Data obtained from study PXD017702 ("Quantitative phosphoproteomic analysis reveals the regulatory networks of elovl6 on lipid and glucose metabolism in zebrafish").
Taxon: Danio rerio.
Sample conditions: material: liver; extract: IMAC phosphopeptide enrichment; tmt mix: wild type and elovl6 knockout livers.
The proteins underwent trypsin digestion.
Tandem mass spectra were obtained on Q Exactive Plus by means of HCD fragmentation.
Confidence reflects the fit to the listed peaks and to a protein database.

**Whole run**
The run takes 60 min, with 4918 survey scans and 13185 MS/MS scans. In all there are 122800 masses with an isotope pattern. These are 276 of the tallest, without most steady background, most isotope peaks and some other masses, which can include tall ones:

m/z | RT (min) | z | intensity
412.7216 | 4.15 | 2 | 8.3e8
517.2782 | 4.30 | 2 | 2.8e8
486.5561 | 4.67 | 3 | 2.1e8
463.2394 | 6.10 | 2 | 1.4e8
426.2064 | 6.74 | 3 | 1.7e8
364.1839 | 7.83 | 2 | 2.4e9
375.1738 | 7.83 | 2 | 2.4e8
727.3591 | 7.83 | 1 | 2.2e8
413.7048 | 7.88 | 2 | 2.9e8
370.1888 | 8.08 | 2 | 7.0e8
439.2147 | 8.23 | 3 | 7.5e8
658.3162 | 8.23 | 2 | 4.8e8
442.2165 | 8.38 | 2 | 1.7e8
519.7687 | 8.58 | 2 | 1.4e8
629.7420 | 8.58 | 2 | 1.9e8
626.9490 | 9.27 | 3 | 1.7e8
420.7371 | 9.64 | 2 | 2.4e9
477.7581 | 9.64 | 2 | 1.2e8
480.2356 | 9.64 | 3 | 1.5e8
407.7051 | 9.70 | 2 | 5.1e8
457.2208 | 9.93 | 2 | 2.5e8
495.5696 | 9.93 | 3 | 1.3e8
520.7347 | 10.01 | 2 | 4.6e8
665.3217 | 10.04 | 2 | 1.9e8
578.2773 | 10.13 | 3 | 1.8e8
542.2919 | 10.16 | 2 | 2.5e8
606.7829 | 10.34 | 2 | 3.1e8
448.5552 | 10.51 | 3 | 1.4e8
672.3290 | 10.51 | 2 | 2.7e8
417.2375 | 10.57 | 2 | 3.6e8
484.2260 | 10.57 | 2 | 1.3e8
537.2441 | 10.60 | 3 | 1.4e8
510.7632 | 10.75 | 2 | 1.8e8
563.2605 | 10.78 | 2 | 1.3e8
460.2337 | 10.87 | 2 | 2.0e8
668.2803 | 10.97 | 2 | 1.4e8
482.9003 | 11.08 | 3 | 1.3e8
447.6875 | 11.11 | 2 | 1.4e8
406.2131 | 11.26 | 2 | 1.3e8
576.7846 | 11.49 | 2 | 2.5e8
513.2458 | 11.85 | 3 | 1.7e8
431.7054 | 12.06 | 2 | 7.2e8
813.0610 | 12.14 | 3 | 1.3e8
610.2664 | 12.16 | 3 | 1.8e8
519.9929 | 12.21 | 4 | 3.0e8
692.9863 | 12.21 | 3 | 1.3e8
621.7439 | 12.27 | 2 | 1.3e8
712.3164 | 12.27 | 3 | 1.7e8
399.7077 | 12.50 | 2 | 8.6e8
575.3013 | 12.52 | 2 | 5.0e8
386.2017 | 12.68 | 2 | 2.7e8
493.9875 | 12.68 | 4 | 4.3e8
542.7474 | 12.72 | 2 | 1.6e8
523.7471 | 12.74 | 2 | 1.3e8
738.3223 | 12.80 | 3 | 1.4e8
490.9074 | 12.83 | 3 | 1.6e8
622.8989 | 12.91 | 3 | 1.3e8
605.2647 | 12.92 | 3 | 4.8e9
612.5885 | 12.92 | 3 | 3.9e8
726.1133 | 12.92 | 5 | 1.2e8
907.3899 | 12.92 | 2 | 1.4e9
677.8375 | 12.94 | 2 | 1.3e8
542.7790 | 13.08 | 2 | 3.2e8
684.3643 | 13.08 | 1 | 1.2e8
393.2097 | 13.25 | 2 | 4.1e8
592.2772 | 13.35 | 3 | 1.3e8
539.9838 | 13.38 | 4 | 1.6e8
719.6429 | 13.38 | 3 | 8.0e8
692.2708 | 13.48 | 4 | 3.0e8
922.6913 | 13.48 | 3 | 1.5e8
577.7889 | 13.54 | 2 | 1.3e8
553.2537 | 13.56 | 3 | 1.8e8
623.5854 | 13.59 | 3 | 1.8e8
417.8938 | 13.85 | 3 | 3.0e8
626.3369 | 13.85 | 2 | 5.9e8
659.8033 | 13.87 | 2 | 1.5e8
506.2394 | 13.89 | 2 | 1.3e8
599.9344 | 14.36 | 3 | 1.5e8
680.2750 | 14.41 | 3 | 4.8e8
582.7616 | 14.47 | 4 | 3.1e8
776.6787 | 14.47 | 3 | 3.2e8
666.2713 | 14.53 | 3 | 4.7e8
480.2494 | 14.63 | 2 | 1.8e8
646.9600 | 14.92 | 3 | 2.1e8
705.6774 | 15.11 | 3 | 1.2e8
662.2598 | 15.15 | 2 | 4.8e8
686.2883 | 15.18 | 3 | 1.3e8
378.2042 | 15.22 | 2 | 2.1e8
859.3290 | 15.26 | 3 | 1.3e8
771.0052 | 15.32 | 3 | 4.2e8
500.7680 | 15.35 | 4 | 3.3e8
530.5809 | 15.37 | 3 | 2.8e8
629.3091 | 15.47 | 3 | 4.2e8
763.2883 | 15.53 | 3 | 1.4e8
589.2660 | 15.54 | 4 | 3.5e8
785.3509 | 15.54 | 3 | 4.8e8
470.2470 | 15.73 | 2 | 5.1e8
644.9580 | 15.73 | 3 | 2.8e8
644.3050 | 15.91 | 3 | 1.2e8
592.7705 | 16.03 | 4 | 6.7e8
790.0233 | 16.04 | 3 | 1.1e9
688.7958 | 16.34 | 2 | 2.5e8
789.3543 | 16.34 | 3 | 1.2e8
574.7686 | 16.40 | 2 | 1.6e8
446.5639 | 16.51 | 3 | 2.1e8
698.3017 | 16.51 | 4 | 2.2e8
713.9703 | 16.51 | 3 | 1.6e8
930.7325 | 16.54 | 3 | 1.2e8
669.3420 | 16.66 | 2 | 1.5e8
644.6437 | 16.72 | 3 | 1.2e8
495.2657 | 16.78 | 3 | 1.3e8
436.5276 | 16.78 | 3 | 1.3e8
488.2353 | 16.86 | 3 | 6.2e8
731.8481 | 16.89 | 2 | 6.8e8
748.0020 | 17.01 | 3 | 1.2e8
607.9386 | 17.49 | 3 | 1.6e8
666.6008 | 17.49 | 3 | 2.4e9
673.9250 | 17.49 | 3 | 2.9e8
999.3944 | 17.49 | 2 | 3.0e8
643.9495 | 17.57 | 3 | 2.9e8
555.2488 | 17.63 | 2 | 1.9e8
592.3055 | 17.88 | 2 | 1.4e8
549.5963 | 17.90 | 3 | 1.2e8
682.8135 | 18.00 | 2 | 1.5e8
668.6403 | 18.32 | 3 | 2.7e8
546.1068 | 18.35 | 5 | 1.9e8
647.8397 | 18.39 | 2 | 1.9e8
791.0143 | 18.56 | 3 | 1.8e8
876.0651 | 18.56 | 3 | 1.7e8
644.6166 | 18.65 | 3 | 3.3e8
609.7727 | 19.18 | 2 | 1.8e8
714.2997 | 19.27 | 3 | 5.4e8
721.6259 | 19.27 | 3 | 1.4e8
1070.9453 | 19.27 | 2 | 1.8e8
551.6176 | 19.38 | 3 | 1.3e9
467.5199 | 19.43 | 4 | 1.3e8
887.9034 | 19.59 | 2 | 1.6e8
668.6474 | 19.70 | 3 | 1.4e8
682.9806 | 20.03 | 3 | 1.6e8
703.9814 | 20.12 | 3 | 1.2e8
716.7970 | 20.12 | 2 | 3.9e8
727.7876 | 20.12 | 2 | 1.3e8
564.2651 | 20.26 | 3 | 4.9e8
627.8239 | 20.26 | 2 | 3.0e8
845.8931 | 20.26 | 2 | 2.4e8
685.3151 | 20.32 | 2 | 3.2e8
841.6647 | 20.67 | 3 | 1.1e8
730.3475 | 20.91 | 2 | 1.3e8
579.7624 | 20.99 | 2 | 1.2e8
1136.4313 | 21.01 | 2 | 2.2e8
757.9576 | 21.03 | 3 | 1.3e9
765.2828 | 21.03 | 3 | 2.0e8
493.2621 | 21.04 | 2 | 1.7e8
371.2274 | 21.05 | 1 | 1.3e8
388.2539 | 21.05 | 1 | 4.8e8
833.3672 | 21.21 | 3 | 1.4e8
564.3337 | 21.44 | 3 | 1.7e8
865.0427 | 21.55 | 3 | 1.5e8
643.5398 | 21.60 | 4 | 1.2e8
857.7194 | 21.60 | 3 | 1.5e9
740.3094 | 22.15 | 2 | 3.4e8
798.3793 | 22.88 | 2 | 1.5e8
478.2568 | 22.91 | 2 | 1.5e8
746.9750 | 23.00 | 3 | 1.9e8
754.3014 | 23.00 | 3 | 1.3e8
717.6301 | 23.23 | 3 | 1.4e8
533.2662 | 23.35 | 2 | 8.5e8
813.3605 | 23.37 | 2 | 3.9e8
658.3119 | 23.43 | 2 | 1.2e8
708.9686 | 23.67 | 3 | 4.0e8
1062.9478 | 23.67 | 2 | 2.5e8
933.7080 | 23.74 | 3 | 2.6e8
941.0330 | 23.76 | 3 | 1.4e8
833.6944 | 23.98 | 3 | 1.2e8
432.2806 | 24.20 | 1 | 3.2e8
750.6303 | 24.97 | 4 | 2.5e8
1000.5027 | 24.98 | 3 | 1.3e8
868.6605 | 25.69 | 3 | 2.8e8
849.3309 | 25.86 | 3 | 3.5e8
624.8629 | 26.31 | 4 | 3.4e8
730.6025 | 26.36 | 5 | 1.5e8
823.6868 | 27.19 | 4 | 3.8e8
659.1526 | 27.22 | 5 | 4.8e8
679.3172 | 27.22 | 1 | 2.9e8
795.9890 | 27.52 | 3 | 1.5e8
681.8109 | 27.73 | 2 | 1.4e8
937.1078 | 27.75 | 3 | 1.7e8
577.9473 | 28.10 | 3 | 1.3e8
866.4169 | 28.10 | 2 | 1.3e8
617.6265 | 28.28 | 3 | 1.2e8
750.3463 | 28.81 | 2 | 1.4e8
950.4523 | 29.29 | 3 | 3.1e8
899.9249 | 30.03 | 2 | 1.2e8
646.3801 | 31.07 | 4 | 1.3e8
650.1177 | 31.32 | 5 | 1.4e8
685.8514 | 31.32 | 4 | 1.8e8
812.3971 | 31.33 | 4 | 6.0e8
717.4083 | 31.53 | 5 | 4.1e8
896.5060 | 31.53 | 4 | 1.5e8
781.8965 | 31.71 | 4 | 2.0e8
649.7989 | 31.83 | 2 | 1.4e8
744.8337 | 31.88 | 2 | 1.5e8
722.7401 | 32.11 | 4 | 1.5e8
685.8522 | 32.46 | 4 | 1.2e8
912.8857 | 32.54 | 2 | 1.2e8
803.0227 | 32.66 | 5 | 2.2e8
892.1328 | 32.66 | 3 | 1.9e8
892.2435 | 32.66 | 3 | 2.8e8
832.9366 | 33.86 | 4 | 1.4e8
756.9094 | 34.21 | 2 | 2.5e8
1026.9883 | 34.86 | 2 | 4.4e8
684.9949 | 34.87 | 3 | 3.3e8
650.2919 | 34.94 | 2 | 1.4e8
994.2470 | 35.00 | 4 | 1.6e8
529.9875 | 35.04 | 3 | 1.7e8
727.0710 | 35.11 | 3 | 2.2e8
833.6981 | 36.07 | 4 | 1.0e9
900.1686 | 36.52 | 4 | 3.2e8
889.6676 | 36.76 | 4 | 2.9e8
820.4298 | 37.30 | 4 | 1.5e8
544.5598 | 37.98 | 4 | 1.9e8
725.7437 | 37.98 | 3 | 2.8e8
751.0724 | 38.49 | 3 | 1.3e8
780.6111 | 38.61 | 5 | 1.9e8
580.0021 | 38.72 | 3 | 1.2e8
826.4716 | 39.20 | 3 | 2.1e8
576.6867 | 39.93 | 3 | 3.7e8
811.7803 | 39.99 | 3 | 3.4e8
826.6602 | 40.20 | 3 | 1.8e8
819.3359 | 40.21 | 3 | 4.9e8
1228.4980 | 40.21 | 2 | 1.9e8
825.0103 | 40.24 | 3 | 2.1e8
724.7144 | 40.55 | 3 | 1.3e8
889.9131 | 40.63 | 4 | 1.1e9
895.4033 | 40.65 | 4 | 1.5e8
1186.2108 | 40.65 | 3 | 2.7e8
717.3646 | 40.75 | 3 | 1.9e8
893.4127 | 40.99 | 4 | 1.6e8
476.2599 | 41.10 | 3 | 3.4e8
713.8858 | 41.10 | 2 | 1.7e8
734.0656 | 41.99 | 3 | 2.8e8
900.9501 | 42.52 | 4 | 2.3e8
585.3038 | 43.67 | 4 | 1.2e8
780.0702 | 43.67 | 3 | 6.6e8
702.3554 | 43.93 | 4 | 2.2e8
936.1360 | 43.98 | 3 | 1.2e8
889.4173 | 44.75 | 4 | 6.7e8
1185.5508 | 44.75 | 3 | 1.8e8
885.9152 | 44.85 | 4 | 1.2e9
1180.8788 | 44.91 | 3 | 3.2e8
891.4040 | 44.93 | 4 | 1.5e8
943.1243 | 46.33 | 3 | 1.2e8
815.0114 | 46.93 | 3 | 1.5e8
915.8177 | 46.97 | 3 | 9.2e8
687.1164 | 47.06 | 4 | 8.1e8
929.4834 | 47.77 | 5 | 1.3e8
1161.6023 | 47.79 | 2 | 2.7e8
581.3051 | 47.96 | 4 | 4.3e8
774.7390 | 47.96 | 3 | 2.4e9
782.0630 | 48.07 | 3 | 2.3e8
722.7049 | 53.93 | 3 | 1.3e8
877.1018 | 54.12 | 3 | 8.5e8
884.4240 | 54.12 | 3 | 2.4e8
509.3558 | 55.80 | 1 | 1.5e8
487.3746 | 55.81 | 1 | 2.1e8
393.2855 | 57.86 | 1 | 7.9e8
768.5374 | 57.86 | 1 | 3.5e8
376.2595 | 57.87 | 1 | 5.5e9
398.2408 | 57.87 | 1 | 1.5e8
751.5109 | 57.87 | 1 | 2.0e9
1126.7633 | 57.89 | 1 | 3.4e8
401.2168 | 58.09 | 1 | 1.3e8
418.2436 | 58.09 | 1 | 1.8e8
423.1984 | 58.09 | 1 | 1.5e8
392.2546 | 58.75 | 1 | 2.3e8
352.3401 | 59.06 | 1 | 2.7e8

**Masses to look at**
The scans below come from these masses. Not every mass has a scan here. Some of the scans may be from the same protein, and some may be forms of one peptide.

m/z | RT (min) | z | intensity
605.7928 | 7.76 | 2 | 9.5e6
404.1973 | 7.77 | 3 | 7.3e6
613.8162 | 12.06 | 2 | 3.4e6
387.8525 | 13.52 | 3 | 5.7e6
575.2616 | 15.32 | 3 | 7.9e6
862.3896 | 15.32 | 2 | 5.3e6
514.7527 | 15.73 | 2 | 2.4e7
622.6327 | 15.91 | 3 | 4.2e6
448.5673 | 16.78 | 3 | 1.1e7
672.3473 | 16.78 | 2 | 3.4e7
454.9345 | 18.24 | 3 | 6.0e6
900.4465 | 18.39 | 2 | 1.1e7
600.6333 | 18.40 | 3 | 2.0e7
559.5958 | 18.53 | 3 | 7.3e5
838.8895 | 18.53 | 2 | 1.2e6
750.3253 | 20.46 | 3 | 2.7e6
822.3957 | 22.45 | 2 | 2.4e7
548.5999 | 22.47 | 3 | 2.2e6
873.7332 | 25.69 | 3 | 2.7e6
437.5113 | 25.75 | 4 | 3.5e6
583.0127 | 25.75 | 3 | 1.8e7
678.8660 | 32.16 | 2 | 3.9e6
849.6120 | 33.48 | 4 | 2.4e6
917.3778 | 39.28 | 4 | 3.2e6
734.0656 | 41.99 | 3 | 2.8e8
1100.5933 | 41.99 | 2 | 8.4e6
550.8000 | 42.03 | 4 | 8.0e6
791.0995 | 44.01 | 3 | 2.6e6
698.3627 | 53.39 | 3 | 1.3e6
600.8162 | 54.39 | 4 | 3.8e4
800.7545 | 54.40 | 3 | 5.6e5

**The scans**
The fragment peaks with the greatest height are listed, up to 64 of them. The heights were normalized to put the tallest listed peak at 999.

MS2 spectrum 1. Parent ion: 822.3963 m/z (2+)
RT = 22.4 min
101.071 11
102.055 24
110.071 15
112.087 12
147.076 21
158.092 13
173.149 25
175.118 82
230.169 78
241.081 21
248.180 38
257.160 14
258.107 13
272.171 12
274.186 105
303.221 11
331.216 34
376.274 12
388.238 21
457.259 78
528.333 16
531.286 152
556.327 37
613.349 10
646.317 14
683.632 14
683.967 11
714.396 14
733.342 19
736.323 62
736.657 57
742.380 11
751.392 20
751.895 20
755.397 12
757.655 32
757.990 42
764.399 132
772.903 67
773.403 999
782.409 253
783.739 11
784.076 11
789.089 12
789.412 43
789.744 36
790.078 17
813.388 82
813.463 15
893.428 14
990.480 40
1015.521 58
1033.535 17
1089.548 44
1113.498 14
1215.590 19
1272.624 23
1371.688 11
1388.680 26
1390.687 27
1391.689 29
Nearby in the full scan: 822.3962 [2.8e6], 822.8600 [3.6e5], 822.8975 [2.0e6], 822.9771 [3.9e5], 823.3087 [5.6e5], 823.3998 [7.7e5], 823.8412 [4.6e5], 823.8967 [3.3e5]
Putative IDs:
1. [+229.1629]-TGS[+79.9663]VGTVSDQEVR, probability 99%
Source protein: Ras-associated and pleckstrin homology domains-containing protein 1b isoform 1 (raph1b, A0A8M3AQ39)
Matched peaks:
mz,ion
175.12,y1
274.19,y2
531.29,y4
646.32,y5
733.34,y6
990.48,y9
1089.55,y10
331.22,b1
388.24,b2
1113.50,b9
158.09,y1-NH3
257.16,y2-NH3
1215.59,y12-H3PO4
457.26,b3-H3PO4
556.33,b4-H3PO4
613.35,b5-H3PO4
714.40,b6-H3PO4
813.46,b7-H3PO4
893.43,b7-H2O
1015.52,b9-H3PO4
1272.62,b11-H3PO4
1371.69,b12-H3PO4
303.22,a1
773.40,prec-H3PO4++
813.39,prec-H2O++
258.11,internal QE
101.07,Imm-Q
102.06,Imm-E
112.09,Imm-R-NH3
230.17,whole tag

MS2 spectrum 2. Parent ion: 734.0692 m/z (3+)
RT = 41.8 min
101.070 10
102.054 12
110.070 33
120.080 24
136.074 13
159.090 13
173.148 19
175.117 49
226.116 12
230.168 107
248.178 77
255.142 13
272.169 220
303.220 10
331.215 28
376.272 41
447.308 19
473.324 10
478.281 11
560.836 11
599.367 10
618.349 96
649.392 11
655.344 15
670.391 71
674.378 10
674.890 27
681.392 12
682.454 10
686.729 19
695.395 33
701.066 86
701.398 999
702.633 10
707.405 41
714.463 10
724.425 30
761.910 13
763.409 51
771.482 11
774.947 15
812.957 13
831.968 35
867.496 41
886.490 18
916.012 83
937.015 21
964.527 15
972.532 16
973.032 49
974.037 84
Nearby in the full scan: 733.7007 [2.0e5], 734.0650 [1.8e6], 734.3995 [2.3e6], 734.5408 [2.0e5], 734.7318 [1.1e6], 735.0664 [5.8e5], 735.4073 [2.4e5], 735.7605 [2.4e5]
Putative IDs:
1. [+229.1629]-TFGLDK[+229.1629]DLVTNVS[+79.9663]PR, probability 90%
Source protein: Dihydropyrimidine dehydrogenase [NADP(+)] (dpyd, Q6NYG8)
Matched peaks:
mz,ion
175.12,y1
272.17,y2
331.22,b1
478.28,b2
763.41,b5
560.84,b6++
618.35,b7++
674.89,b8++
724.43,b9++
774.95,b10++
831.97,b11++
255.14,y2-NH3
655.34,y6-H3PO4
867.50,y8-H3PO4
670.39,y10-H3PO4++
812.96,y13-H3PO4++
886.49,y14-H3PO4++
916.01,b13-H3PO4++
303.22,a1
701.40,prec-H3PO4+++
120.08,Imm-F
230.17,whole tag

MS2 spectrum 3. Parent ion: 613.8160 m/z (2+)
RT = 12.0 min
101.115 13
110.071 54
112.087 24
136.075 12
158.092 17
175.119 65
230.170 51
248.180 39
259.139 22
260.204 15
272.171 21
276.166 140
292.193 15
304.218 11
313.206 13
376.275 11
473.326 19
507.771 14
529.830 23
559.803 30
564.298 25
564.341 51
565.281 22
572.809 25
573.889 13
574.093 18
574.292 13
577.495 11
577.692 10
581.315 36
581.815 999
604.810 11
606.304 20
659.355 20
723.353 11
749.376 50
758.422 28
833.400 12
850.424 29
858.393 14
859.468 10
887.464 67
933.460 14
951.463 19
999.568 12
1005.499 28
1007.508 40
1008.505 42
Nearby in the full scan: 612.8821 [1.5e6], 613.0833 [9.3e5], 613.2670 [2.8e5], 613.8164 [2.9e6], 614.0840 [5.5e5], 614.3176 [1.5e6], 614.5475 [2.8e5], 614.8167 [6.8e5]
Putative IDs:
1. [+229.1629]-M[+15.9949]TSTGVETR, probability 99%
Source protein: Ribosomal protein S6 kinase (rps6ka4, A0A8M2BCZ3)
Matched peaks:
mz,ion
175.12,y1
276.17,y2
749.38,y7
850.42,y8
565.28,b3
723.35,b5
951.46,b7
158.09,y1-NH3
259.14,y2-NH3
833.40,y8-NH3
659.36,b5-CH4SO
758.42,b6-CH4SO
887.46,b7-CH4SO
933.46,b7-H2O
581.82,prec-CH4SO++
604.81,prec-H2O++
112.09,Imm-R-NH3
230.17,whole tag

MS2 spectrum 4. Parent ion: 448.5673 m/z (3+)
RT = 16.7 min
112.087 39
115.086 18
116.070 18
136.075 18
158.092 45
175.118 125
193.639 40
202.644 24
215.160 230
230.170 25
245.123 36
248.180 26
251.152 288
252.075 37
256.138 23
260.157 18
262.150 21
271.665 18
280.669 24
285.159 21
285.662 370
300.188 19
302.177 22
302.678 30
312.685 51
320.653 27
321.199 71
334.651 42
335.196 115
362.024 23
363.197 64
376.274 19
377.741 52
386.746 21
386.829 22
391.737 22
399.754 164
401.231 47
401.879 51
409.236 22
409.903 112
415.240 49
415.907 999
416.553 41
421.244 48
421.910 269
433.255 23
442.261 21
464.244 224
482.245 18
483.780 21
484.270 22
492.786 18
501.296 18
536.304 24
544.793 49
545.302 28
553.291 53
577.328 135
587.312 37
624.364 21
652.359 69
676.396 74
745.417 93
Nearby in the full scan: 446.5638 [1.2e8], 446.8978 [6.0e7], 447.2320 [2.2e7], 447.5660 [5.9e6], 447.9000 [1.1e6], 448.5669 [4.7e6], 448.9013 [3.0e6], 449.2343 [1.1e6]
Putative IDs:
1. [+229.1629]-RDS[+79.9663]VLTTSR, probability 99%
Source protein: Inositol 1,4,5-trisphosphate receptor (itpr1a, A0A8M2BDG0)
Matched peaks:
mz,ion
175.12,y1
262.15,y2
363.20,y3
464.24,y4
577.33,y5
676.40,y6
193.64,b1++
501.30,b2
251.15,b2++
334.65,b3++
158.09,y1-NH3
245.12,y2-NH3
745.42,y7-H3PO4
484.27,b2-NH3
285.66,b3-H3PO4++
335.20,b4-H3PO4++
391.74,b5-H3PO4++
442.26,b6-H3PO4++
482.25,b6-H2O++
492.79,b7-H3PO4++
536.30,b8-H3PO4++
415.91,prec-H3PO4+++
112.09,Imm-R-NH3
230.17,whole tag

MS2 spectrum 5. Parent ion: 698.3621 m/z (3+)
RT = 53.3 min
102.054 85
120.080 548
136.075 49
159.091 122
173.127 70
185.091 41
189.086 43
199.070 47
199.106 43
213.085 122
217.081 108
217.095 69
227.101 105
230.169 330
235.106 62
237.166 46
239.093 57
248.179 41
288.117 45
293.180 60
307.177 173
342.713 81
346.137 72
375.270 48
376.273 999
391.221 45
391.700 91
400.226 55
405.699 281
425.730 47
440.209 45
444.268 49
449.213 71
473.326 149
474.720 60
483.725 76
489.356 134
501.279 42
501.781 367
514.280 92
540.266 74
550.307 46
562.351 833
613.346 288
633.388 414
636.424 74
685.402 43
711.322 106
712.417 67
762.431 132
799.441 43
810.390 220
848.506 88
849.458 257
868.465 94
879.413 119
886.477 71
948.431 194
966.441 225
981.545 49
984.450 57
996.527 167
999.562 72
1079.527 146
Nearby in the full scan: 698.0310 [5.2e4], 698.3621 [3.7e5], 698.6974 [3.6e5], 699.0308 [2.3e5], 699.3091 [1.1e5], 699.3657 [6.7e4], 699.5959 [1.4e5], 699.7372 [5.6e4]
Putative IDs:
1. [+229.1629]-SQS[+79.9663]VVSSIFSEAWK[+229.1629], probability 60%
2. [+229.1629]-S[+79.9663]QSVVSSIFSEAWK[+229.1629], probability 40%
Source protein: Ras-associated and pleckstrin homology domains-containing protein 1b isoform 1 (raph1b, A0A8M3AQ39)
Matched peaks for the leading candidate:
mz,ion
376.27,y1
562.35,y2
633.39,y3
762.43,y4
849.46,y5
996.53,y6
711.32,b4
810.39,b5
984.45,b7
514.28,b3-H3PO4
613.35,b4-H3PO4
712.42,b5-H3PO4
799.44,b6-H3PO4
879.41,b6-H2O
886.48,b7-H3PO4
966.44,b7-H2O
999.56,b8-H3PO4
1079.53,b8-H2O
189.09,internal SE-CO
199.07,internal SE-H2O
217.08,internal SE
217.10,internal FS-H2O
235.11,internal FS
288.12,internal SEA
102.05,Imm-E
120.08,Imm-F
159.09,Imm-W
230.17,whole tag

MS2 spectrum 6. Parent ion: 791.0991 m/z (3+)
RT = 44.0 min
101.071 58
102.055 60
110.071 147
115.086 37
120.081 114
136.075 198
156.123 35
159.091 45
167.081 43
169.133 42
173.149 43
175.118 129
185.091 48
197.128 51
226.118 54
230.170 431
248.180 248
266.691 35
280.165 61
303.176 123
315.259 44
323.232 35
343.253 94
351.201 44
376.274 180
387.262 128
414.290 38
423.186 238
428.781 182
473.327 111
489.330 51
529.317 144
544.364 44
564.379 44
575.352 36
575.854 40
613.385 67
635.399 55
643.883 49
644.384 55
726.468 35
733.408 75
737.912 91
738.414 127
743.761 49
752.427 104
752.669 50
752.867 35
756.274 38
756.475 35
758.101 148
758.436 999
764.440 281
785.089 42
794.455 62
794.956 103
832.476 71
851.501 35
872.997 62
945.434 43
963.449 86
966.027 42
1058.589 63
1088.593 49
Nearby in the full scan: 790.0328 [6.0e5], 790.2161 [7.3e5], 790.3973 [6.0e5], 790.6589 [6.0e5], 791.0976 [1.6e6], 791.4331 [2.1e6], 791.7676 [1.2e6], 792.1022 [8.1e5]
Putative IDs:
1. [+229.1629]-LADFGVAGQLTDT[+79.9663]QIK[+229.1629]R, probability 90%
2. [+229.1629]-LADFGVAGQLT[+79.9663]DTQIK[+229.1629]R, probability 5%
Source protein: Serine/threonine-protein kinase 24 (stk24b, A0A0R4IN78)
Matched peaks for the leading candidate:
mz,ion
175.12,y1
266.69,y2++
323.23,y3++
387.26,y4++
343.25,b1
414.29,b2
529.32,b3
733.41,b5
832.48,b6
1088.59,b9
428.78,y5-H3PO4++
873.00,y14-H3PO4++
966.03,y16-H3PO4++
315.26,a1
758.44,prec-H3PO4+++
785.09,prec-H2O+++
101.07,Imm-Q
120.08,Imm-F
230.17,whole tag

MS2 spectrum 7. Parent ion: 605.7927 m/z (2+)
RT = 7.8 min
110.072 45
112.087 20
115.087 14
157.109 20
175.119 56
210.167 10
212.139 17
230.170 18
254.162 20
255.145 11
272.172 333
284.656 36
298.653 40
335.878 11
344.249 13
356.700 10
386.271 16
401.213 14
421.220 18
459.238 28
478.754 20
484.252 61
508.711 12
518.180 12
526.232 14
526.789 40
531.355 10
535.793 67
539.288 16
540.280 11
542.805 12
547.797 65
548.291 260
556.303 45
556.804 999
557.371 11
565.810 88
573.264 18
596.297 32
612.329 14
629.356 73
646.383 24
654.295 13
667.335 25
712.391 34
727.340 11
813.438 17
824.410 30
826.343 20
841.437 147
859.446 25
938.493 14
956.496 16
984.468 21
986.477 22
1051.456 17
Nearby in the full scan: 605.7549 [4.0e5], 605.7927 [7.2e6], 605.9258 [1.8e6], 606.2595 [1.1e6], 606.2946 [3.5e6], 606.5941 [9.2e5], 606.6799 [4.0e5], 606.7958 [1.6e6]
Putative IDs:
1. [+229.1629]-RQDT[+79.9663]EPR, probability 99%
Source protein: Dedicator of cytokinesis protein 4 (dock4b, E9QJL8)
Matched peaks:
mz,ion
175.12,y1
272.17,y2
401.21,y3
386.27,b1
629.36,b3
157.11,y1-H2O
254.16,y2-H2O
255.15,y2-NH3
484.25,y4-H3PO4
727.34,y6-H3PO4
612.33,b3-NH3
712.39,b4-H3PO4
356.70,b4-H3PO4++
841.44,b5-H3PO4
421.22,b5-H3PO4++
938.49,b6-H3PO4
556.80,prec-H3PO4++
112.09,Imm-R-NH3
230.17,whole tag

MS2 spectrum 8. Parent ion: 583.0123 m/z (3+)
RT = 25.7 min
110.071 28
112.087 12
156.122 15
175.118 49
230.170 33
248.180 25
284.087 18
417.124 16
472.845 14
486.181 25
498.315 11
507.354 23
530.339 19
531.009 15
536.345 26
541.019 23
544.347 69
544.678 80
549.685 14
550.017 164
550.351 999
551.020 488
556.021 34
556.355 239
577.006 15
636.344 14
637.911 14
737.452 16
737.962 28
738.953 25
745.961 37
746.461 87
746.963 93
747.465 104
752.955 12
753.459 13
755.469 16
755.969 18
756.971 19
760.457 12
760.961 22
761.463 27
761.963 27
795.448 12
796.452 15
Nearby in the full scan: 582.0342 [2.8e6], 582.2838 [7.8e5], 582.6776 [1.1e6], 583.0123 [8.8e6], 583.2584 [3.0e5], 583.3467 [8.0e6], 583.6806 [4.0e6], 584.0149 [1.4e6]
Putative IDs:
1. [+229.1629]-K[+229.1629]K[+229.1629]S[+79.9663]FNLSR, probability 95%
Source protein: Disks large homolog 3 isoform X4 (dlg3, A0A8M9QGS1)
Matched peaks:
mz,ion
175.12,y1
636.34,y5
472.85,b2++
556.36,b3++
507.35,b3-H3PO4++
637.91,b5-H3PO4++
737.96,b7-H3PO4++
550.35,prec-H3PO4+++
577.01,prec-H2O+++
112.09,Imm-R-NH3
230.17,whole tag

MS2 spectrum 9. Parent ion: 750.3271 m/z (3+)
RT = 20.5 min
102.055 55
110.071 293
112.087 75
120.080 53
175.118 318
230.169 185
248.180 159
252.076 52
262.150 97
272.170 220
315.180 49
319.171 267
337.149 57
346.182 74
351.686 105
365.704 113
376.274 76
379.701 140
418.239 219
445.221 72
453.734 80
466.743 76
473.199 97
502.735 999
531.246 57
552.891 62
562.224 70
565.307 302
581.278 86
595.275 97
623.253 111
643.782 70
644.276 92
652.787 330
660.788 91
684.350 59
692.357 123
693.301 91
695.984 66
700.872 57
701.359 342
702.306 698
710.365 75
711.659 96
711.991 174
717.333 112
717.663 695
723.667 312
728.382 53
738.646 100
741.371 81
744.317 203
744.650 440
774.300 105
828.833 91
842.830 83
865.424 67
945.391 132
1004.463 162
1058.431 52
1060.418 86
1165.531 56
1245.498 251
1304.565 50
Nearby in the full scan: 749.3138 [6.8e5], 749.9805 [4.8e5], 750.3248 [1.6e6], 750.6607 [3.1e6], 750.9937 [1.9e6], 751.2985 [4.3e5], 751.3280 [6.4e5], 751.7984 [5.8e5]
Putative IDs:
1. [+229.1629]-RENEMDGQDY[+79.9663]HFVGSR, probability 99%
Source protein: Disks large homolog 3 isoform X4 (dlg3, A0A8M9QGS1)
Matched peaks:
mz,ion
175.12,y1
262.15,y2
319.17,y3
418.24,y4
565.31,y5
351.69,y6++
945.39,y7
473.20,y7++
1060.42,y8
1245.50,y10
623.25,y10++
315.18,b3++
379.70,b4++
445.22,b5++
1004.46,b6
502.74,b6++
531.25,b7++
595.28,b8++
1304.57,b9
652.79,b9++
774.30,b10++
842.83,b11++
684.35,y6-H2O
741.37,b4-NH3
643.78,b9-H2O++
644.28,b9-NH3++
717.66,prec-H3PO4+++
744.32,prec-H2O+++
744.65,prec-NH3+++
102.06,Imm-E
110.07,Imm-H
112.09,Imm-R-NH3
120.08,Imm-F
230.17,whole tag

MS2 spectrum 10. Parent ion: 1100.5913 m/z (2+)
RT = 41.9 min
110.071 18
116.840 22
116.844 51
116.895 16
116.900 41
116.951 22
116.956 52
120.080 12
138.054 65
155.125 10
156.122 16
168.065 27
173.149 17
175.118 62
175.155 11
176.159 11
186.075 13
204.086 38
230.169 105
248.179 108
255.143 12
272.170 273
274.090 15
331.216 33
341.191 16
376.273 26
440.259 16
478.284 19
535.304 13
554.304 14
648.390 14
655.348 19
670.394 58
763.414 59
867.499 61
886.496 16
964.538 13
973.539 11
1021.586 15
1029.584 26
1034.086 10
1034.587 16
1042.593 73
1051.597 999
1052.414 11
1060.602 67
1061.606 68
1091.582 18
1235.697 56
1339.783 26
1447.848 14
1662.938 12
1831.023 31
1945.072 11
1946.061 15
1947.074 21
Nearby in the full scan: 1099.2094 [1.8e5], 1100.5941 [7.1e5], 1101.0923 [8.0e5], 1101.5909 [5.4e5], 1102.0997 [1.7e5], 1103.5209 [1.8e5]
The same neutral mass as scan 2, at another charge and at about the same time. Shared peaks include that scan's b1, b2, b5, y1 and y2.
Putative IDs:
1. [+229.1629]-TFGLDK[+229.1629]DLVTNVS[+79.9663]PR, probability 99%
Source protein: Dihydropyrimidine dehydrogenase [NADP(+)] (dpyd, Q6NYG8)
Matched peaks:
mz,ion
175.12,y1
272.17,y2
331.22,b1
478.28,b2
535.30,b3
648.39,b4
763.41,b5
1235.70,b7
1447.85,b9
1662.94,b11
255.14,y2-NH3
341.19,y3-H3PO4
440.26,y4-H3PO4
554.30,y5-H3PO4
655.35,y6-H3PO4
867.50,y8-H3PO4
1339.78,y10-H3PO4
670.39,y10-H3PO4++
886.50,y14-H3PO4++
1831.02,b13-H3PO4
964.54,b14-H3PO4++
1051.60,prec-H3PO4++
1091.58,prec-H2O++
120.08,Imm-F
230.17,whole tag

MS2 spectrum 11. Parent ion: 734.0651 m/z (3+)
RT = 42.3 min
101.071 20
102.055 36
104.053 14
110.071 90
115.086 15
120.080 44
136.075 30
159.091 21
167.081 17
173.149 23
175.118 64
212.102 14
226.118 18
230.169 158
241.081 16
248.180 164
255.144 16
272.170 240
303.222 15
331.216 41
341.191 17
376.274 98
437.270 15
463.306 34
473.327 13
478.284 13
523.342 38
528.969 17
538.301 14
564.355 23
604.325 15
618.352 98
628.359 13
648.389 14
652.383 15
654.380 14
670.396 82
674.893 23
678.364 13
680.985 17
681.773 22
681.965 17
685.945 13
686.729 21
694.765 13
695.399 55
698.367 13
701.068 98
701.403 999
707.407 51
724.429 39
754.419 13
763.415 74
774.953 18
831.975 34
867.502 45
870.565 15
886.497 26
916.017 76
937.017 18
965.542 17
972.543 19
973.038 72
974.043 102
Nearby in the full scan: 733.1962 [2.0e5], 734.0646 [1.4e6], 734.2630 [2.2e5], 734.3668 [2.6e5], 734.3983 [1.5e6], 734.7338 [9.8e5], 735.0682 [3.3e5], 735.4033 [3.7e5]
Same neutral mass as scan 10, at another charge and at about the same time. Shared peaks include scan 10's b1, b2, b4, b5, y1 and y2.
Putative IDs:
1. [+229.1629]-TFGLDK[+229.1629]DLVTNVS[+79.9663]PR, probability 99%
Source protein: Dihydropyrimidine dehydrogenase [NADP(+)] (dpyd, Q6NYG8)
Matched peaks:
mz,ion
175.12,y1
272.17,y2
331.22,b1
478.28,b2
648.39,b4
763.42,b5
618.35,b7++
674.89,b8++
724.43,b9++
774.95,b10++
831.98,b11++
255.14,y2-NH3
341.19,y3-H3PO4
754.42,y7-H3PO4
867.50,y8-H3PO4
670.40,y10-H3PO4++
886.50,y14-H3PO4++
916.02,b13-H3PO4++
303.22,a1
701.40,prec-H3PO4+++
120.08,Imm-F
230.17,whole tag

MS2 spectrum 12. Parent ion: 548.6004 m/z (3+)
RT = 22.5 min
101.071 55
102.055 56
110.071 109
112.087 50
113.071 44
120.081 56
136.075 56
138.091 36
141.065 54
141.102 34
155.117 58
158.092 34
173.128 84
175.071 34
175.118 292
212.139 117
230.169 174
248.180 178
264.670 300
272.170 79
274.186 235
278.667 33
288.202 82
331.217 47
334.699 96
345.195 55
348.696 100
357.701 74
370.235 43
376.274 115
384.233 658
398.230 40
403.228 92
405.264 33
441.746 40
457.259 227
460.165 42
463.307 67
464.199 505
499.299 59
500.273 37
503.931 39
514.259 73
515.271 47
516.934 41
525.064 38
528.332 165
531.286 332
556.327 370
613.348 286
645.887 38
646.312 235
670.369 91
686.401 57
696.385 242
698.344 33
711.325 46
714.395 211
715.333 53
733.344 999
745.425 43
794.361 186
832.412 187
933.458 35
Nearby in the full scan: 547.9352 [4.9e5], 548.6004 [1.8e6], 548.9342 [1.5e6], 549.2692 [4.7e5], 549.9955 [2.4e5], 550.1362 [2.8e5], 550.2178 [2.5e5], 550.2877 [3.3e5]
Same neutral mass as scan 1, at another charge and at about the same time. Shared peaks include scan 1's b1, y1, y2, y4, y5 and y6.
Putative IDs:
1. [+229.1629]-TGS[+79.9663]VGTVSDQEVR, probability 98%
Source protein: Ras-associated and pleckstrin homology domains-containing protein 1b isoform 1 (raph1b, A0A8M3AQ39)
Matched peaks:
mz,ion
175.12,y1
274.19,y2
403.23,y3
531.29,y4
646.31,y5
733.34,y6
832.41,y7
933.46,y8
331.22,b1
711.33,b5
158.09,y1-NH3
514.26,y4-NH3
715.33,y6-H2O
457.26,b3-H3PO4
556.33,b4-H3PO4
613.35,b5-H3PO4
714.40,b6-H3PO4
794.36,b6-H2O
460.17,internal SDQE
101.07,Imm-Q
102.06,Imm-E
112.09,Imm-R-NH3
230.17,whole tag

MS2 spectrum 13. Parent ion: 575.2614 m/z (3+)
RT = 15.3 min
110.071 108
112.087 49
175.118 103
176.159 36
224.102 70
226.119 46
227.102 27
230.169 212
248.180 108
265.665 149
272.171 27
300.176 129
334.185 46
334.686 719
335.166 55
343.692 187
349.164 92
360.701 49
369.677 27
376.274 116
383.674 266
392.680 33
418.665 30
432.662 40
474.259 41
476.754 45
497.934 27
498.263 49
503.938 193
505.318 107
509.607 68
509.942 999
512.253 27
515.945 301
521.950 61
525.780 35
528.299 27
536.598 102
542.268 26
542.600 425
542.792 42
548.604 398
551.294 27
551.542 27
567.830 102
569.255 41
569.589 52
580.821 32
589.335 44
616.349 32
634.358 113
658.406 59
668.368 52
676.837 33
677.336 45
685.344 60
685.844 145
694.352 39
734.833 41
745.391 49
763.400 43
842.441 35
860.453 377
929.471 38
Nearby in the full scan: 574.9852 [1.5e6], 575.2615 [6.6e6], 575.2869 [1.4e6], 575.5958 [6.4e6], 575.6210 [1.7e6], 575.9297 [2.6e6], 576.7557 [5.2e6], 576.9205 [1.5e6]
Putative IDs:
1. [+229.1629]-SGRS[+79.9663]S[+79.9663]PEEEK[+229.1629], probability 90%
2. [+229.1629]-S[+79.9663]GRSS[+79.9663]PEEEK[+229.1629], probability 10%
Source protein: Splicing factor Cactin (cactin, A0A8M2BFR6)
Matched peaks for the leading candidate:
mz,ion
376.27,y1
505.32,y2
634.36,y3
763.40,y4
860.45,y5
265.67,b3++
349.16,b4++
432.66,b5++
616.35,y3-H2O
745.39,y4-H2O
842.44,y5-H2O
929.47,y6-H3PO4
300.18,b4-H3PO4++
383.67,b5-H3PO4++
542.60,prec-H3PO4+++
569.26,prec-H2O+++
569.59,prec-NH3+++
112.09,Imm-R-NH3
230.17,whole tag

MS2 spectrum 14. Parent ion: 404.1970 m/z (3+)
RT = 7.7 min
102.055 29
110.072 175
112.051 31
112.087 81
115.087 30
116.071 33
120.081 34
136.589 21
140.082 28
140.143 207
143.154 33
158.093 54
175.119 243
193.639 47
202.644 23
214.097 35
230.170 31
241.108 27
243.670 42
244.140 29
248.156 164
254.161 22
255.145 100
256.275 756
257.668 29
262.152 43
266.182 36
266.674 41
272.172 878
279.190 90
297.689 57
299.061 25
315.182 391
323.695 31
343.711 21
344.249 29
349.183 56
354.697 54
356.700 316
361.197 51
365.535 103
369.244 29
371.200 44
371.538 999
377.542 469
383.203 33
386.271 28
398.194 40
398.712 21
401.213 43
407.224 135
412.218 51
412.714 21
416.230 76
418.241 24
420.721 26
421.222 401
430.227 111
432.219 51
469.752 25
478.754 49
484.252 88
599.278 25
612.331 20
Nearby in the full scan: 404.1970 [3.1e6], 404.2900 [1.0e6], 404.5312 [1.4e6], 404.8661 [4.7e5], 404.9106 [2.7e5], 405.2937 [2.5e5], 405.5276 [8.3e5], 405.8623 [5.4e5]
Same neutral mass as scan 7, in a different charge state and at about the same time. Shared peaks include that scan's b1, y1, y2 and y3.
Putative IDs:
1. [+229.1629]-RQDT[+79.9663]EPR, probability 99%
Source protein: Dedicator of cytokinesis protein 4 (dock4b, E9QJL8)
Matched peaks:
mz,ion
175.12,y1
272.17,y2
136.59,y2++
401.21,y3
386.27,b1
193.64,b1++
257.67,b2++
315.18,b3++
158.09,y1-NH3
254.16,y2-H2O
255.15,y2-NH3
383.20,y3-H2O
484.25,y4-H3PO4
599.28,y5-H3PO4
612.33,b3-NH3
356.70,b4-H3PO4++
421.22,b5-H3PO4++
469.75,b6-H3PO4++
371.54,prec-H3PO4+++
398.19,prec-H2O+++
102.06,Imm-E
112.09,Imm-R-NH3
230.17,whole tag

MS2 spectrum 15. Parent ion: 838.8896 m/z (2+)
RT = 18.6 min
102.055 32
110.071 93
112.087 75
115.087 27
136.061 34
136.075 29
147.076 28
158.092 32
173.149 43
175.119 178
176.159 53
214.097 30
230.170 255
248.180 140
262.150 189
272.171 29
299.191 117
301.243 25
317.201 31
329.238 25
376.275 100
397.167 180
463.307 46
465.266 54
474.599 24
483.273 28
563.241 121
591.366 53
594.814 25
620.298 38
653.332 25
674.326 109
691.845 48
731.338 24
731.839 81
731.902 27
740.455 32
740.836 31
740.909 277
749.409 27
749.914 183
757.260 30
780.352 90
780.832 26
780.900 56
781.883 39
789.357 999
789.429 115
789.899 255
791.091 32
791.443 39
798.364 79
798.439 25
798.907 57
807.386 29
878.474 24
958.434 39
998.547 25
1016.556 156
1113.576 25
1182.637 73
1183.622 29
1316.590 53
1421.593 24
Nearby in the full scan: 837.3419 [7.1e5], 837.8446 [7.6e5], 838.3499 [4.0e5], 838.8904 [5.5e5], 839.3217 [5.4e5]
Putative IDs:
1. [+229.1629]-S[+79.9663]PS[+79.9663]PQAEQSK[+229.1629], probability 90%
Source protein: Serine and arginine rich splicing factor 6a isoform X1 (srsf6a, A0A8M2B8T5)
Matched peaks:
mz,ion
376.28,y1
463.31,y2
591.37,y3
791.44,y5
1016.56,y7
397.17,b1
998.55,y7-H2O
1182.64,y9-H3PO4
563.24,b3-H3PO4
789.90,prec-H3PO4++
102.06,Imm-E
230.17,whole tag

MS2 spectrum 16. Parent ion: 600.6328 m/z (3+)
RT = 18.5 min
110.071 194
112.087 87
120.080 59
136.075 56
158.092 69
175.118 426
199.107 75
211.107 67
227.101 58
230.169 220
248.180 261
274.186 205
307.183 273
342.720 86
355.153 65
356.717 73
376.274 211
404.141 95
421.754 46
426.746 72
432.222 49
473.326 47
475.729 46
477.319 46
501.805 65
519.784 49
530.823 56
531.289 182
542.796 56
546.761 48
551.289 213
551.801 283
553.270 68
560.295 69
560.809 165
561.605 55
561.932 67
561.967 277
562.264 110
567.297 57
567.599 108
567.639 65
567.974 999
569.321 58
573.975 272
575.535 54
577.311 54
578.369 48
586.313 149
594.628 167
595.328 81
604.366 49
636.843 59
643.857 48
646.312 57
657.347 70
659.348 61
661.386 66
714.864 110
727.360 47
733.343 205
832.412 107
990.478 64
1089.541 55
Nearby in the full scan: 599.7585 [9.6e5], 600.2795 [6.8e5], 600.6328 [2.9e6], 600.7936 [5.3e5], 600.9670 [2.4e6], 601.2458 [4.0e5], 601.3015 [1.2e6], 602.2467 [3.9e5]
Relative to scan 12, this peptide measures about 156.10 Da heavier. The peaks in common include that scan's y1, y2, y4, y5, y6 and y7. Shifted by that mass: scan 12's y8 to 1089.54 (y10 here).
Putative IDs:
1. [+229.1629]-RTGS[+79.9663]VGTVSDQEVR, probability 90%
2. [+229.1629]-RT[+79.9663]GSVGTVSDQEVR, probability 10%
Source protein: Ras-associated and pleckstrin homology domains-containing protein 1b isoform 1 (raph1b, A0A8M3AQ39)
Matched peaks for the leading candidate:
mz,ion
175.12,y1
274.19,y2
531.29,y4
646.31,y5
733.34,y6
832.41,y7
990.48,y9
1089.54,y10
158.09,y1-NH3
307.18,b4-H3PO4++
356.72,b5-H3PO4++
475.73,b7-H2O++
586.31,b10-H3PO4++
714.86,b12-H3PO4++
567.97,prec-H3PO4+++
594.63,prec-H2O+++
112.09,Imm-R-NH3
230.17,whole tag

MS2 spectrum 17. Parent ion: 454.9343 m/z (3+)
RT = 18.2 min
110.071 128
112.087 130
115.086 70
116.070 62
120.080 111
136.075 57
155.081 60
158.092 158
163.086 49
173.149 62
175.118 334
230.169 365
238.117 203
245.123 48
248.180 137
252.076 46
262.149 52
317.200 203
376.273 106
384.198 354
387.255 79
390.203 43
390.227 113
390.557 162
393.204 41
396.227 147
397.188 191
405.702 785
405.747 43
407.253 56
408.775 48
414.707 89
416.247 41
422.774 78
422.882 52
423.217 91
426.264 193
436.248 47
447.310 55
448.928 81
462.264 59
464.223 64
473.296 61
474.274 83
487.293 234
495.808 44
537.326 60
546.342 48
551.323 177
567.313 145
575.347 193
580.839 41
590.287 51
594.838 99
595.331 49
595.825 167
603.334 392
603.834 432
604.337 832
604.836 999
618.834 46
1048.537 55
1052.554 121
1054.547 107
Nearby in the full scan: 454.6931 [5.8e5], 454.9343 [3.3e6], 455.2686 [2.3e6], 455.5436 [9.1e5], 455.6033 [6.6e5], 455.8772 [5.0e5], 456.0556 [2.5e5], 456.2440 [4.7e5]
Putative IDs:
1. [+229.1629]-WK[+229.1629]AEQSR, probability 99%
Source protein: Serine/threonine-protein kinase 24 (stk24b, A0A0R4IN78)
Matched peaks:
mz,ion
175.12,y1
262.15,y2
390.20,y3
590.29,y5
474.27,y6++
416.25,b1
387.26,b2++
422.77,b3++
487.29,b4++
551.32,b5++
594.84,b6++
158.09,y1-NH3
245.12,y2-NH3
448.93,prec-H2O+++
112.09,Imm-R-NH3
230.17,whole tag

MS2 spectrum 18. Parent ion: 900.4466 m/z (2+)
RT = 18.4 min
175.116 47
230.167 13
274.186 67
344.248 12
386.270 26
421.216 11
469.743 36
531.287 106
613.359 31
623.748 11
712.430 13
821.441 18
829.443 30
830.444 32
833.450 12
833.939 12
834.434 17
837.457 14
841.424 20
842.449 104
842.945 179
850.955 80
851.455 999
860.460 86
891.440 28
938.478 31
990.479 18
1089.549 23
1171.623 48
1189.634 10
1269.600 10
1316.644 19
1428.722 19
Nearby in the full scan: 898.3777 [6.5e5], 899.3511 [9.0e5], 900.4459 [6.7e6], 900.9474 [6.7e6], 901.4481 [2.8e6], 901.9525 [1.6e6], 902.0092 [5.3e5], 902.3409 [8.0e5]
The same neutral mass as scan 16, in a different charge state and at about the same time. The peaks in common include scan 16's y1, y2, y4, y9 and y10.
Putative IDs:
1. [+229.1629]-RTGS[+79.9663]VGTVSDQEVR, probability 60%
2. [+229.1629]-RT[+79.9663]GSVGTVSDQEVR, probability 30%
Source protein: Ras-associated and pleckstrin homology domains-containing protein 1b isoform 1 (raph1b, A0A8M3AQ39)
Matched peaks for the leading candidate:
mz,ion
175.12,y1
274.19,y2
531.29,y4
990.48,y9
1089.55,y10
386.27,b1
1269.60,b10
1316.64,y13-H3PO4
613.36,b4-H3PO4
712.43,b5-H3PO4
1171.62,b10-H3PO4
1428.72,b12-H3PO4
851.46,prec-H3PO4++
891.44,prec-H2O++
230.17,whole tag

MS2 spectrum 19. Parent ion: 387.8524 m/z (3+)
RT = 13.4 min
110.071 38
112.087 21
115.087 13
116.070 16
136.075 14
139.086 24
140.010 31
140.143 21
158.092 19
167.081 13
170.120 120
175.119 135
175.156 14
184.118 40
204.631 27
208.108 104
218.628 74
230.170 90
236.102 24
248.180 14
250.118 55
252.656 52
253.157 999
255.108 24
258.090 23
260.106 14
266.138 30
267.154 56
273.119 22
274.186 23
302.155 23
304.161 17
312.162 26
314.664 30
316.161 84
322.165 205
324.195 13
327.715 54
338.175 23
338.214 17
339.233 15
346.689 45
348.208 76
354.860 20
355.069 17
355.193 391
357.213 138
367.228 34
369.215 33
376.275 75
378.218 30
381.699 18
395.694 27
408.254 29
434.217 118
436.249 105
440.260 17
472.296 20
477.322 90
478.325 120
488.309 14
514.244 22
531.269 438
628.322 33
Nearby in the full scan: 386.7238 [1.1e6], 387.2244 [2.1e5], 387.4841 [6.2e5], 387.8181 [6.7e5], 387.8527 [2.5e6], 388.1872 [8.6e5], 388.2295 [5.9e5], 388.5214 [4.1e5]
Putative IDs:
1. [+229.1629]-HS[+79.9663]PPC[+57.0215]VR, probability 99%
Source protein: Phosphoribosyl pyrophosphate synthase-associated protein 1 isoform X1 (prpsap1, A0AC58IL06)
Matched peaks:
mz,ion
175.12,y1
274.19,y2
434.22,y3
531.27,y4
266.14,y4++
628.32,y5
314.66,y5++
367.23,b1
184.12,b1++
158.09,y1-NH3
514.24,y4-NH3
436.25,b2-H3PO4
218.63,b2-H3PO4++
267.15,b3-H3PO4++
395.69,b5-H3PO4++
339.23,a1
355.19,prec-H3PO4+++
110.07,Imm-H
112.09,Imm-R-NH3
230.17,whole tag

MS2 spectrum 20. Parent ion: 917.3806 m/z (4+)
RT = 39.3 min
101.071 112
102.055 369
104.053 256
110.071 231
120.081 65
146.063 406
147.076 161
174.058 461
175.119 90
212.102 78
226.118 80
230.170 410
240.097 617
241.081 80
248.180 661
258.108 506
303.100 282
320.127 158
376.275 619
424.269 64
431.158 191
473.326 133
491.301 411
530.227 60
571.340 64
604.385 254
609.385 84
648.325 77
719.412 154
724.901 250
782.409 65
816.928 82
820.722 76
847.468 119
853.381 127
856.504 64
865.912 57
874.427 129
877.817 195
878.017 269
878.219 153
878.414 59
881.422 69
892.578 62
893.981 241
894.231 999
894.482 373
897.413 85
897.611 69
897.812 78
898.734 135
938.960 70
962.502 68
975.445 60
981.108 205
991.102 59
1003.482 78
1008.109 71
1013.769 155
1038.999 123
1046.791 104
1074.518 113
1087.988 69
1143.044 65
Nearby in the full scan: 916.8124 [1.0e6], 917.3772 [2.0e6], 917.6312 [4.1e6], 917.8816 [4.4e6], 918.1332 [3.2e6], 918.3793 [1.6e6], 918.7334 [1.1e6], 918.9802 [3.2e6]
Putative IDs:
1. [+42.0106]-MEQVS[+79.9663]DDELDHAAEEDS[+79.9663]DK[+229.1629]EDQDLDK[+229.1629], probability 99%
Source protein: Ras-associated and pleckstrin homology domains-containing protein 1b isoform 1 (raph1b, A0A8M3AQ39)
Matched peaks:
mz,ion
376.28,y1
491.30,y2
604.39,y3
719.41,y4
847.47,y5
962.50,y6
724.90,y8++
782.41,y9++
865.91,y10++
1087.99,y14++
174.06,b1
303.10,b2
431.16,b3
530.23,b4
1074.52,y7-NH3
816.93,y10-H3PO4++
938.96,y12-H3PO4++
1003.48,y13-H3PO4++
1039.00,y14-H3PO4++
1143.04,y16-H3PO4++
146.06,a1
101.07,Imm-Q
102.06,Imm-E
104.05,Imm-M
110.07,Imm-H
230.17,whole tag

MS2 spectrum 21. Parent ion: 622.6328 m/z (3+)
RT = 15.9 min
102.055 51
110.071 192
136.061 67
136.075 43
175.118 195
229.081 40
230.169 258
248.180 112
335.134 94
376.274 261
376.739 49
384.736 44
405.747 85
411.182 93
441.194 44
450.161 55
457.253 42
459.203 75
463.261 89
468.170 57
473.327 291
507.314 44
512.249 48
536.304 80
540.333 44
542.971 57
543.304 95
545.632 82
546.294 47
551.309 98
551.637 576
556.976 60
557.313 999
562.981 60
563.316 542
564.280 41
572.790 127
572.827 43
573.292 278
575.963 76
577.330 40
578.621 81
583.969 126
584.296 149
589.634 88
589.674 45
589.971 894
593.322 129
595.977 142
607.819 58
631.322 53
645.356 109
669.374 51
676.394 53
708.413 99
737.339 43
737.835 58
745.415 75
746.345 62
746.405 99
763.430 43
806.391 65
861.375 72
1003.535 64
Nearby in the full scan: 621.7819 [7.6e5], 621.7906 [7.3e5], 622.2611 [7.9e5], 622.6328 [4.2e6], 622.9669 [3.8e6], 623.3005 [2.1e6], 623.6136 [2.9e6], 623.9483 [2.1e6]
Compared with scan 4, the neutral mass is about 522.20 Da heavier. Shared peaks include scan 4's y1, y5 and y6. Moved by the same mass, divided by the ion's charge: scan 4's b2++ to 512.25 (b6++ here).
Putative IDs:
1. [+229.1629]-NAT[+79.9663]RRDS[+79.9663]VLTTSR, probability 75%
Source protein: Inositol 1,4,5-trisphosphate receptor (itpr1a, A0A8M2BDG0), if the peptide is right
Matched peaks:
mz,ion
175.12,y1
577.33,y5
676.39,y6
512.25,b6++
745.42,y7-H3PO4
405.75,b5-H3PO4++
463.26,b6-H3PO4++
589.97,prec-H3PO4+++
230.17,whole tag

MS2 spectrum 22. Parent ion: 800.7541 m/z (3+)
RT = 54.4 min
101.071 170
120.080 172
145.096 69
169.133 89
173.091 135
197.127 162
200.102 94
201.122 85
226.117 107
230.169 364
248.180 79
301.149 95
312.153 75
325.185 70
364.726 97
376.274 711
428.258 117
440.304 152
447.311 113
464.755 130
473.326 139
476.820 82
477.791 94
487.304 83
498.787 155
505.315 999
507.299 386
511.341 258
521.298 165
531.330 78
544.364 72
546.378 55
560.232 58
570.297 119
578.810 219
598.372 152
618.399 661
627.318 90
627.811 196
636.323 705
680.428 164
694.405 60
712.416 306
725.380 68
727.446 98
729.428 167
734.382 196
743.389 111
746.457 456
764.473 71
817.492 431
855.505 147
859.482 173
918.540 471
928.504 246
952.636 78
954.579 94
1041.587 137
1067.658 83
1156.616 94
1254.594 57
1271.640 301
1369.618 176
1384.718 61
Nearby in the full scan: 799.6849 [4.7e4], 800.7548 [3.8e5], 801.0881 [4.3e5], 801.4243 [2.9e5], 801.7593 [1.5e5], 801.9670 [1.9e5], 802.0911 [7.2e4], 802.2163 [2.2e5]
Putative IDs:
1. [+229.1629]-PLASNFS[+79.9663]LDDITAQLEK[+229.1629], probability 99%
Source protein: Ras-associated and pleckstrin homology domains-containing protein 1b isoform 1 (raph1b, A0A8M3AQ39)
Matched peaks:
mz,ion
376.27,y1
505.32,y2
618.40,y3
746.46,y4
817.49,y5
918.54,y6
440.30,b2
511.34,b3
598.37,b4
712.42,b5
859.48,b6
1254.59,b9
1369.62,b10
487.30,y2-H2O
729.43,y4-NH3
364.73,y4-H2O++
694.41,b5-H2O
928.50,b7-H3PO4
1041.59,b8-H3PO4
1156.62,b9-H3PO4
1271.64,b10-H3PO4
1384.72,b11-H3PO4
145.10,internal TA-CO
173.09,internal TA
200.10,internal AQ
301.15,internal TAQ
101.07,Imm-Q
120.08,Imm-F
230.17,whole tag

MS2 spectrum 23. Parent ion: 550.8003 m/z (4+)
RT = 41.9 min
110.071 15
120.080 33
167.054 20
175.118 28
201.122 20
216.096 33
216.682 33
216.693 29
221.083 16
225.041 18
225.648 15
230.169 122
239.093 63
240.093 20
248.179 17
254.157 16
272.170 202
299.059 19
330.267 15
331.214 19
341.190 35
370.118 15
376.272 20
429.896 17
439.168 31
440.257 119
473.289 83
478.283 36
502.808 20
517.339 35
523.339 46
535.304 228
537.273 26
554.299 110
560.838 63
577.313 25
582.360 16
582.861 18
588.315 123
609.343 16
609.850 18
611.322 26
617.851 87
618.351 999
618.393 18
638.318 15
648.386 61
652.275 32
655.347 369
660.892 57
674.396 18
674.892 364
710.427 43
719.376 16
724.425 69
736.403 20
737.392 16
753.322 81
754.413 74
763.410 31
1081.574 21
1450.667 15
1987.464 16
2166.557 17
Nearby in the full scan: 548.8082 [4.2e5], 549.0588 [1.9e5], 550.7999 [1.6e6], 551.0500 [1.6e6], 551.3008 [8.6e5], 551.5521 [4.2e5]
The same neutral mass as scan 11, at another charge and at about the same time. Shared peaks include scan 11's b2, b4, b5, b7++, b8++, b9++, y1 and y2.
Putative IDs:
1. [+229.1629]-TFGLDK[+229.1629]DLVTNVS[+79.9663]PR, probability 99%
Source protein: Dihydropyrimidine dehydrogenase [NADP(+)] (dpyd, Q6NYG8)
Matched peaks:
mz,ion
175.12,y1
272.17,y2
439.17,y3
652.28,y5
753.32,y6
719.38,y10++
331.21,b1
478.28,b2
535.30,b3
648.39,b4
763.41,b5
560.84,b6++
618.35,b7++
674.89,b8++
724.43,b9++
254.16,y2-H2O
341.19,y3-H3PO4
440.26,y4-H3PO4
554.30,y5-H3PO4
655.35,y6-H3PO4
754.41,y7-H3PO4
609.34,b7-H2O++
201.12,internal VT
216.10,internal TN
473.29,internal DK[+229.1629]
588.32,internal DK[+229.1629]D
120.08,Imm-F
230.17,whole tag
609.85,b7-H2O++ 13C

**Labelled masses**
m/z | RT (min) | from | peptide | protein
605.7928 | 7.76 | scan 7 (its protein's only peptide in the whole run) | [+229.1629]-RQDT[+79.9663]EPR | dock4b (rests on one peptide)
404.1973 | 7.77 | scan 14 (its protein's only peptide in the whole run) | [+229.1629]-RQDT[+79.9663]EPR | dock4b (rests on one peptide)
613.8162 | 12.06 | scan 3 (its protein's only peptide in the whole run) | [+229.1629]-M[+15.9949]TSTGVETR | rps6ka4 (rests on one peptide)
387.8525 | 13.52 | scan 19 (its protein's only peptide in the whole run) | [+229.1629]-HS[+79.9663]PPC[+57.0215]VR | prpsap1 (rests on one peptide)
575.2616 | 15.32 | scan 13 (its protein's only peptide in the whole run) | [+229.1629]-SGRS[+79.9663]S[+79.9663]PEEEK[+229.1629] (site uncertain) | cactin (rests on one peptide)
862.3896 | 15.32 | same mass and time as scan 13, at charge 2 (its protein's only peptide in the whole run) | [+229.1629]-SGRS[+79.9663]S[+79.9663]PEEEK[+229.1629] (site uncertain) | cactin (rests on one peptide)
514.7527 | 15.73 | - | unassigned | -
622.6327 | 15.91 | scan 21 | [+229.1629]-NAT[+79.9663]RRDS[+79.9663]VLTTSR (uncertain) | itpr1a, if the peptide is right
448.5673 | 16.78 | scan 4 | [+229.1629]-RDS[+79.9663]VLTTSR | itpr1a
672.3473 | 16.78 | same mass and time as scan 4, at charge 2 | [+229.1629]-RDS[+79.9663]VLTTSR | itpr1a
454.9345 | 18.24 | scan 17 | [+229.1629]-WK[+229.1629]AEQSR | stk24b
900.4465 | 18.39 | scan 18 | [+229.1629]-RTGS[+79.9663]VGTVSDQEVR (site uncertain) | raph1b
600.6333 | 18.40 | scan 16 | [+229.1629]-RTGS[+79.9663]VGTVSDQEVR (site uncertain) | raph1b
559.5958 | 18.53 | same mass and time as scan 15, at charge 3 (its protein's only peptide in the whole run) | [+229.1629]-S[+79.9663]PS[+79.9663]PQAEQSK[+229.1629] | srsf6a (rests on one peptide)
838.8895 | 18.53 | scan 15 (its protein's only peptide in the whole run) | [+229.1629]-S[+79.9663]PS[+79.9663]PQAEQSK[+229.1629] | srsf6a (rests on one peptide)
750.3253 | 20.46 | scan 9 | [+229.1629]-RENEMDGQDY[+79.9663]HFVGSR | dlg3
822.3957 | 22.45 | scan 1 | [+229.1629]-TGS[+79.9663]VGTVSDQEVR | raph1b
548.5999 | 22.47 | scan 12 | [+229.1629]-TGS[+79.9663]VGTVSDQEVR | raph1b
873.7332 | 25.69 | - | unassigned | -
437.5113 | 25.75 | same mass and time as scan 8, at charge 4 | [+229.1629]-K[+229.1629]K[+229.1629]S[+79.9663]FNLSR | dlg3
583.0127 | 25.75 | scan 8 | [+229.1629]-K[+229.1629]K[+229.1629]S[+79.9663]FNLSR | dlg3
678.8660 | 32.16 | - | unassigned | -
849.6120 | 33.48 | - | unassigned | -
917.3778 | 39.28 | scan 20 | [+42.0106]-MEQVS[+79.9663]DDELDHAAEEDS[+79.9663]DK[+229.1629]EDQDLDK[+229.1629] | raph1b
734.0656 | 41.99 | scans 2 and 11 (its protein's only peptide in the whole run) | [+229.1629]-TFGLDK[+229.1629]DLVTNVS[+79.9663]PR | dpyd (rests on one peptide)
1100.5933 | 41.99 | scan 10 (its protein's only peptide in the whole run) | [+229.1629]-TFGLDK[+229.1629]DLVTNVS[+79.9663]PR | dpyd (rests on one peptide)
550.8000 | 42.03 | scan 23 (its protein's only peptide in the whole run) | [+229.1629]-TFGLDK[+229.1629]DLVTNVS[+79.9663]PR | dpyd (rests on one peptide)
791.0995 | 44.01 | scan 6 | [+229.1629]-LADFGVAGQLTDT[+79.9663]QIK[+229.1629]R (site uncertain) | stk24b
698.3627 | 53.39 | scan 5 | [+229.1629]-SQS[+79.9663]VVSSIFSEAWK[+229.1629] (site uncertain) | raph1b
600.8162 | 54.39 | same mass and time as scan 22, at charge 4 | [+229.1629]-PLASNFS[+79.9663]LDDITAQLEK[+229.1629] | raph1b
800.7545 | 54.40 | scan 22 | [+229.1629]-PLASNFS[+79.9663]LDDITAQLEK[+229.1629] | raph1b

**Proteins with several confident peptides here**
- Scans 1, 5, 12, 16, 18, 20 and 22: 5 peptides of Ras-associated and pleckstrin homology domains-containing protein 1b isoform 1 (raph1b, A0A8M3AQ39). These scans cover residues 1-26, 158-174, 207-220 and 640-653 of its 1565 residues.
- Scans 6 and 17: 2 peptides of Serine/threonine-protein kinase 24 (stk24b, A0A0R4IN78). These scans cover residues 160-176 and 294-300 of its 432 residues.
- Scans 8 and 9: 2 peptides of Disks large homolog 3 isoform X4 (dlg3, A0A8M9QGS1). These scans cover residues 681-688 and 779-794 of its 932 residues.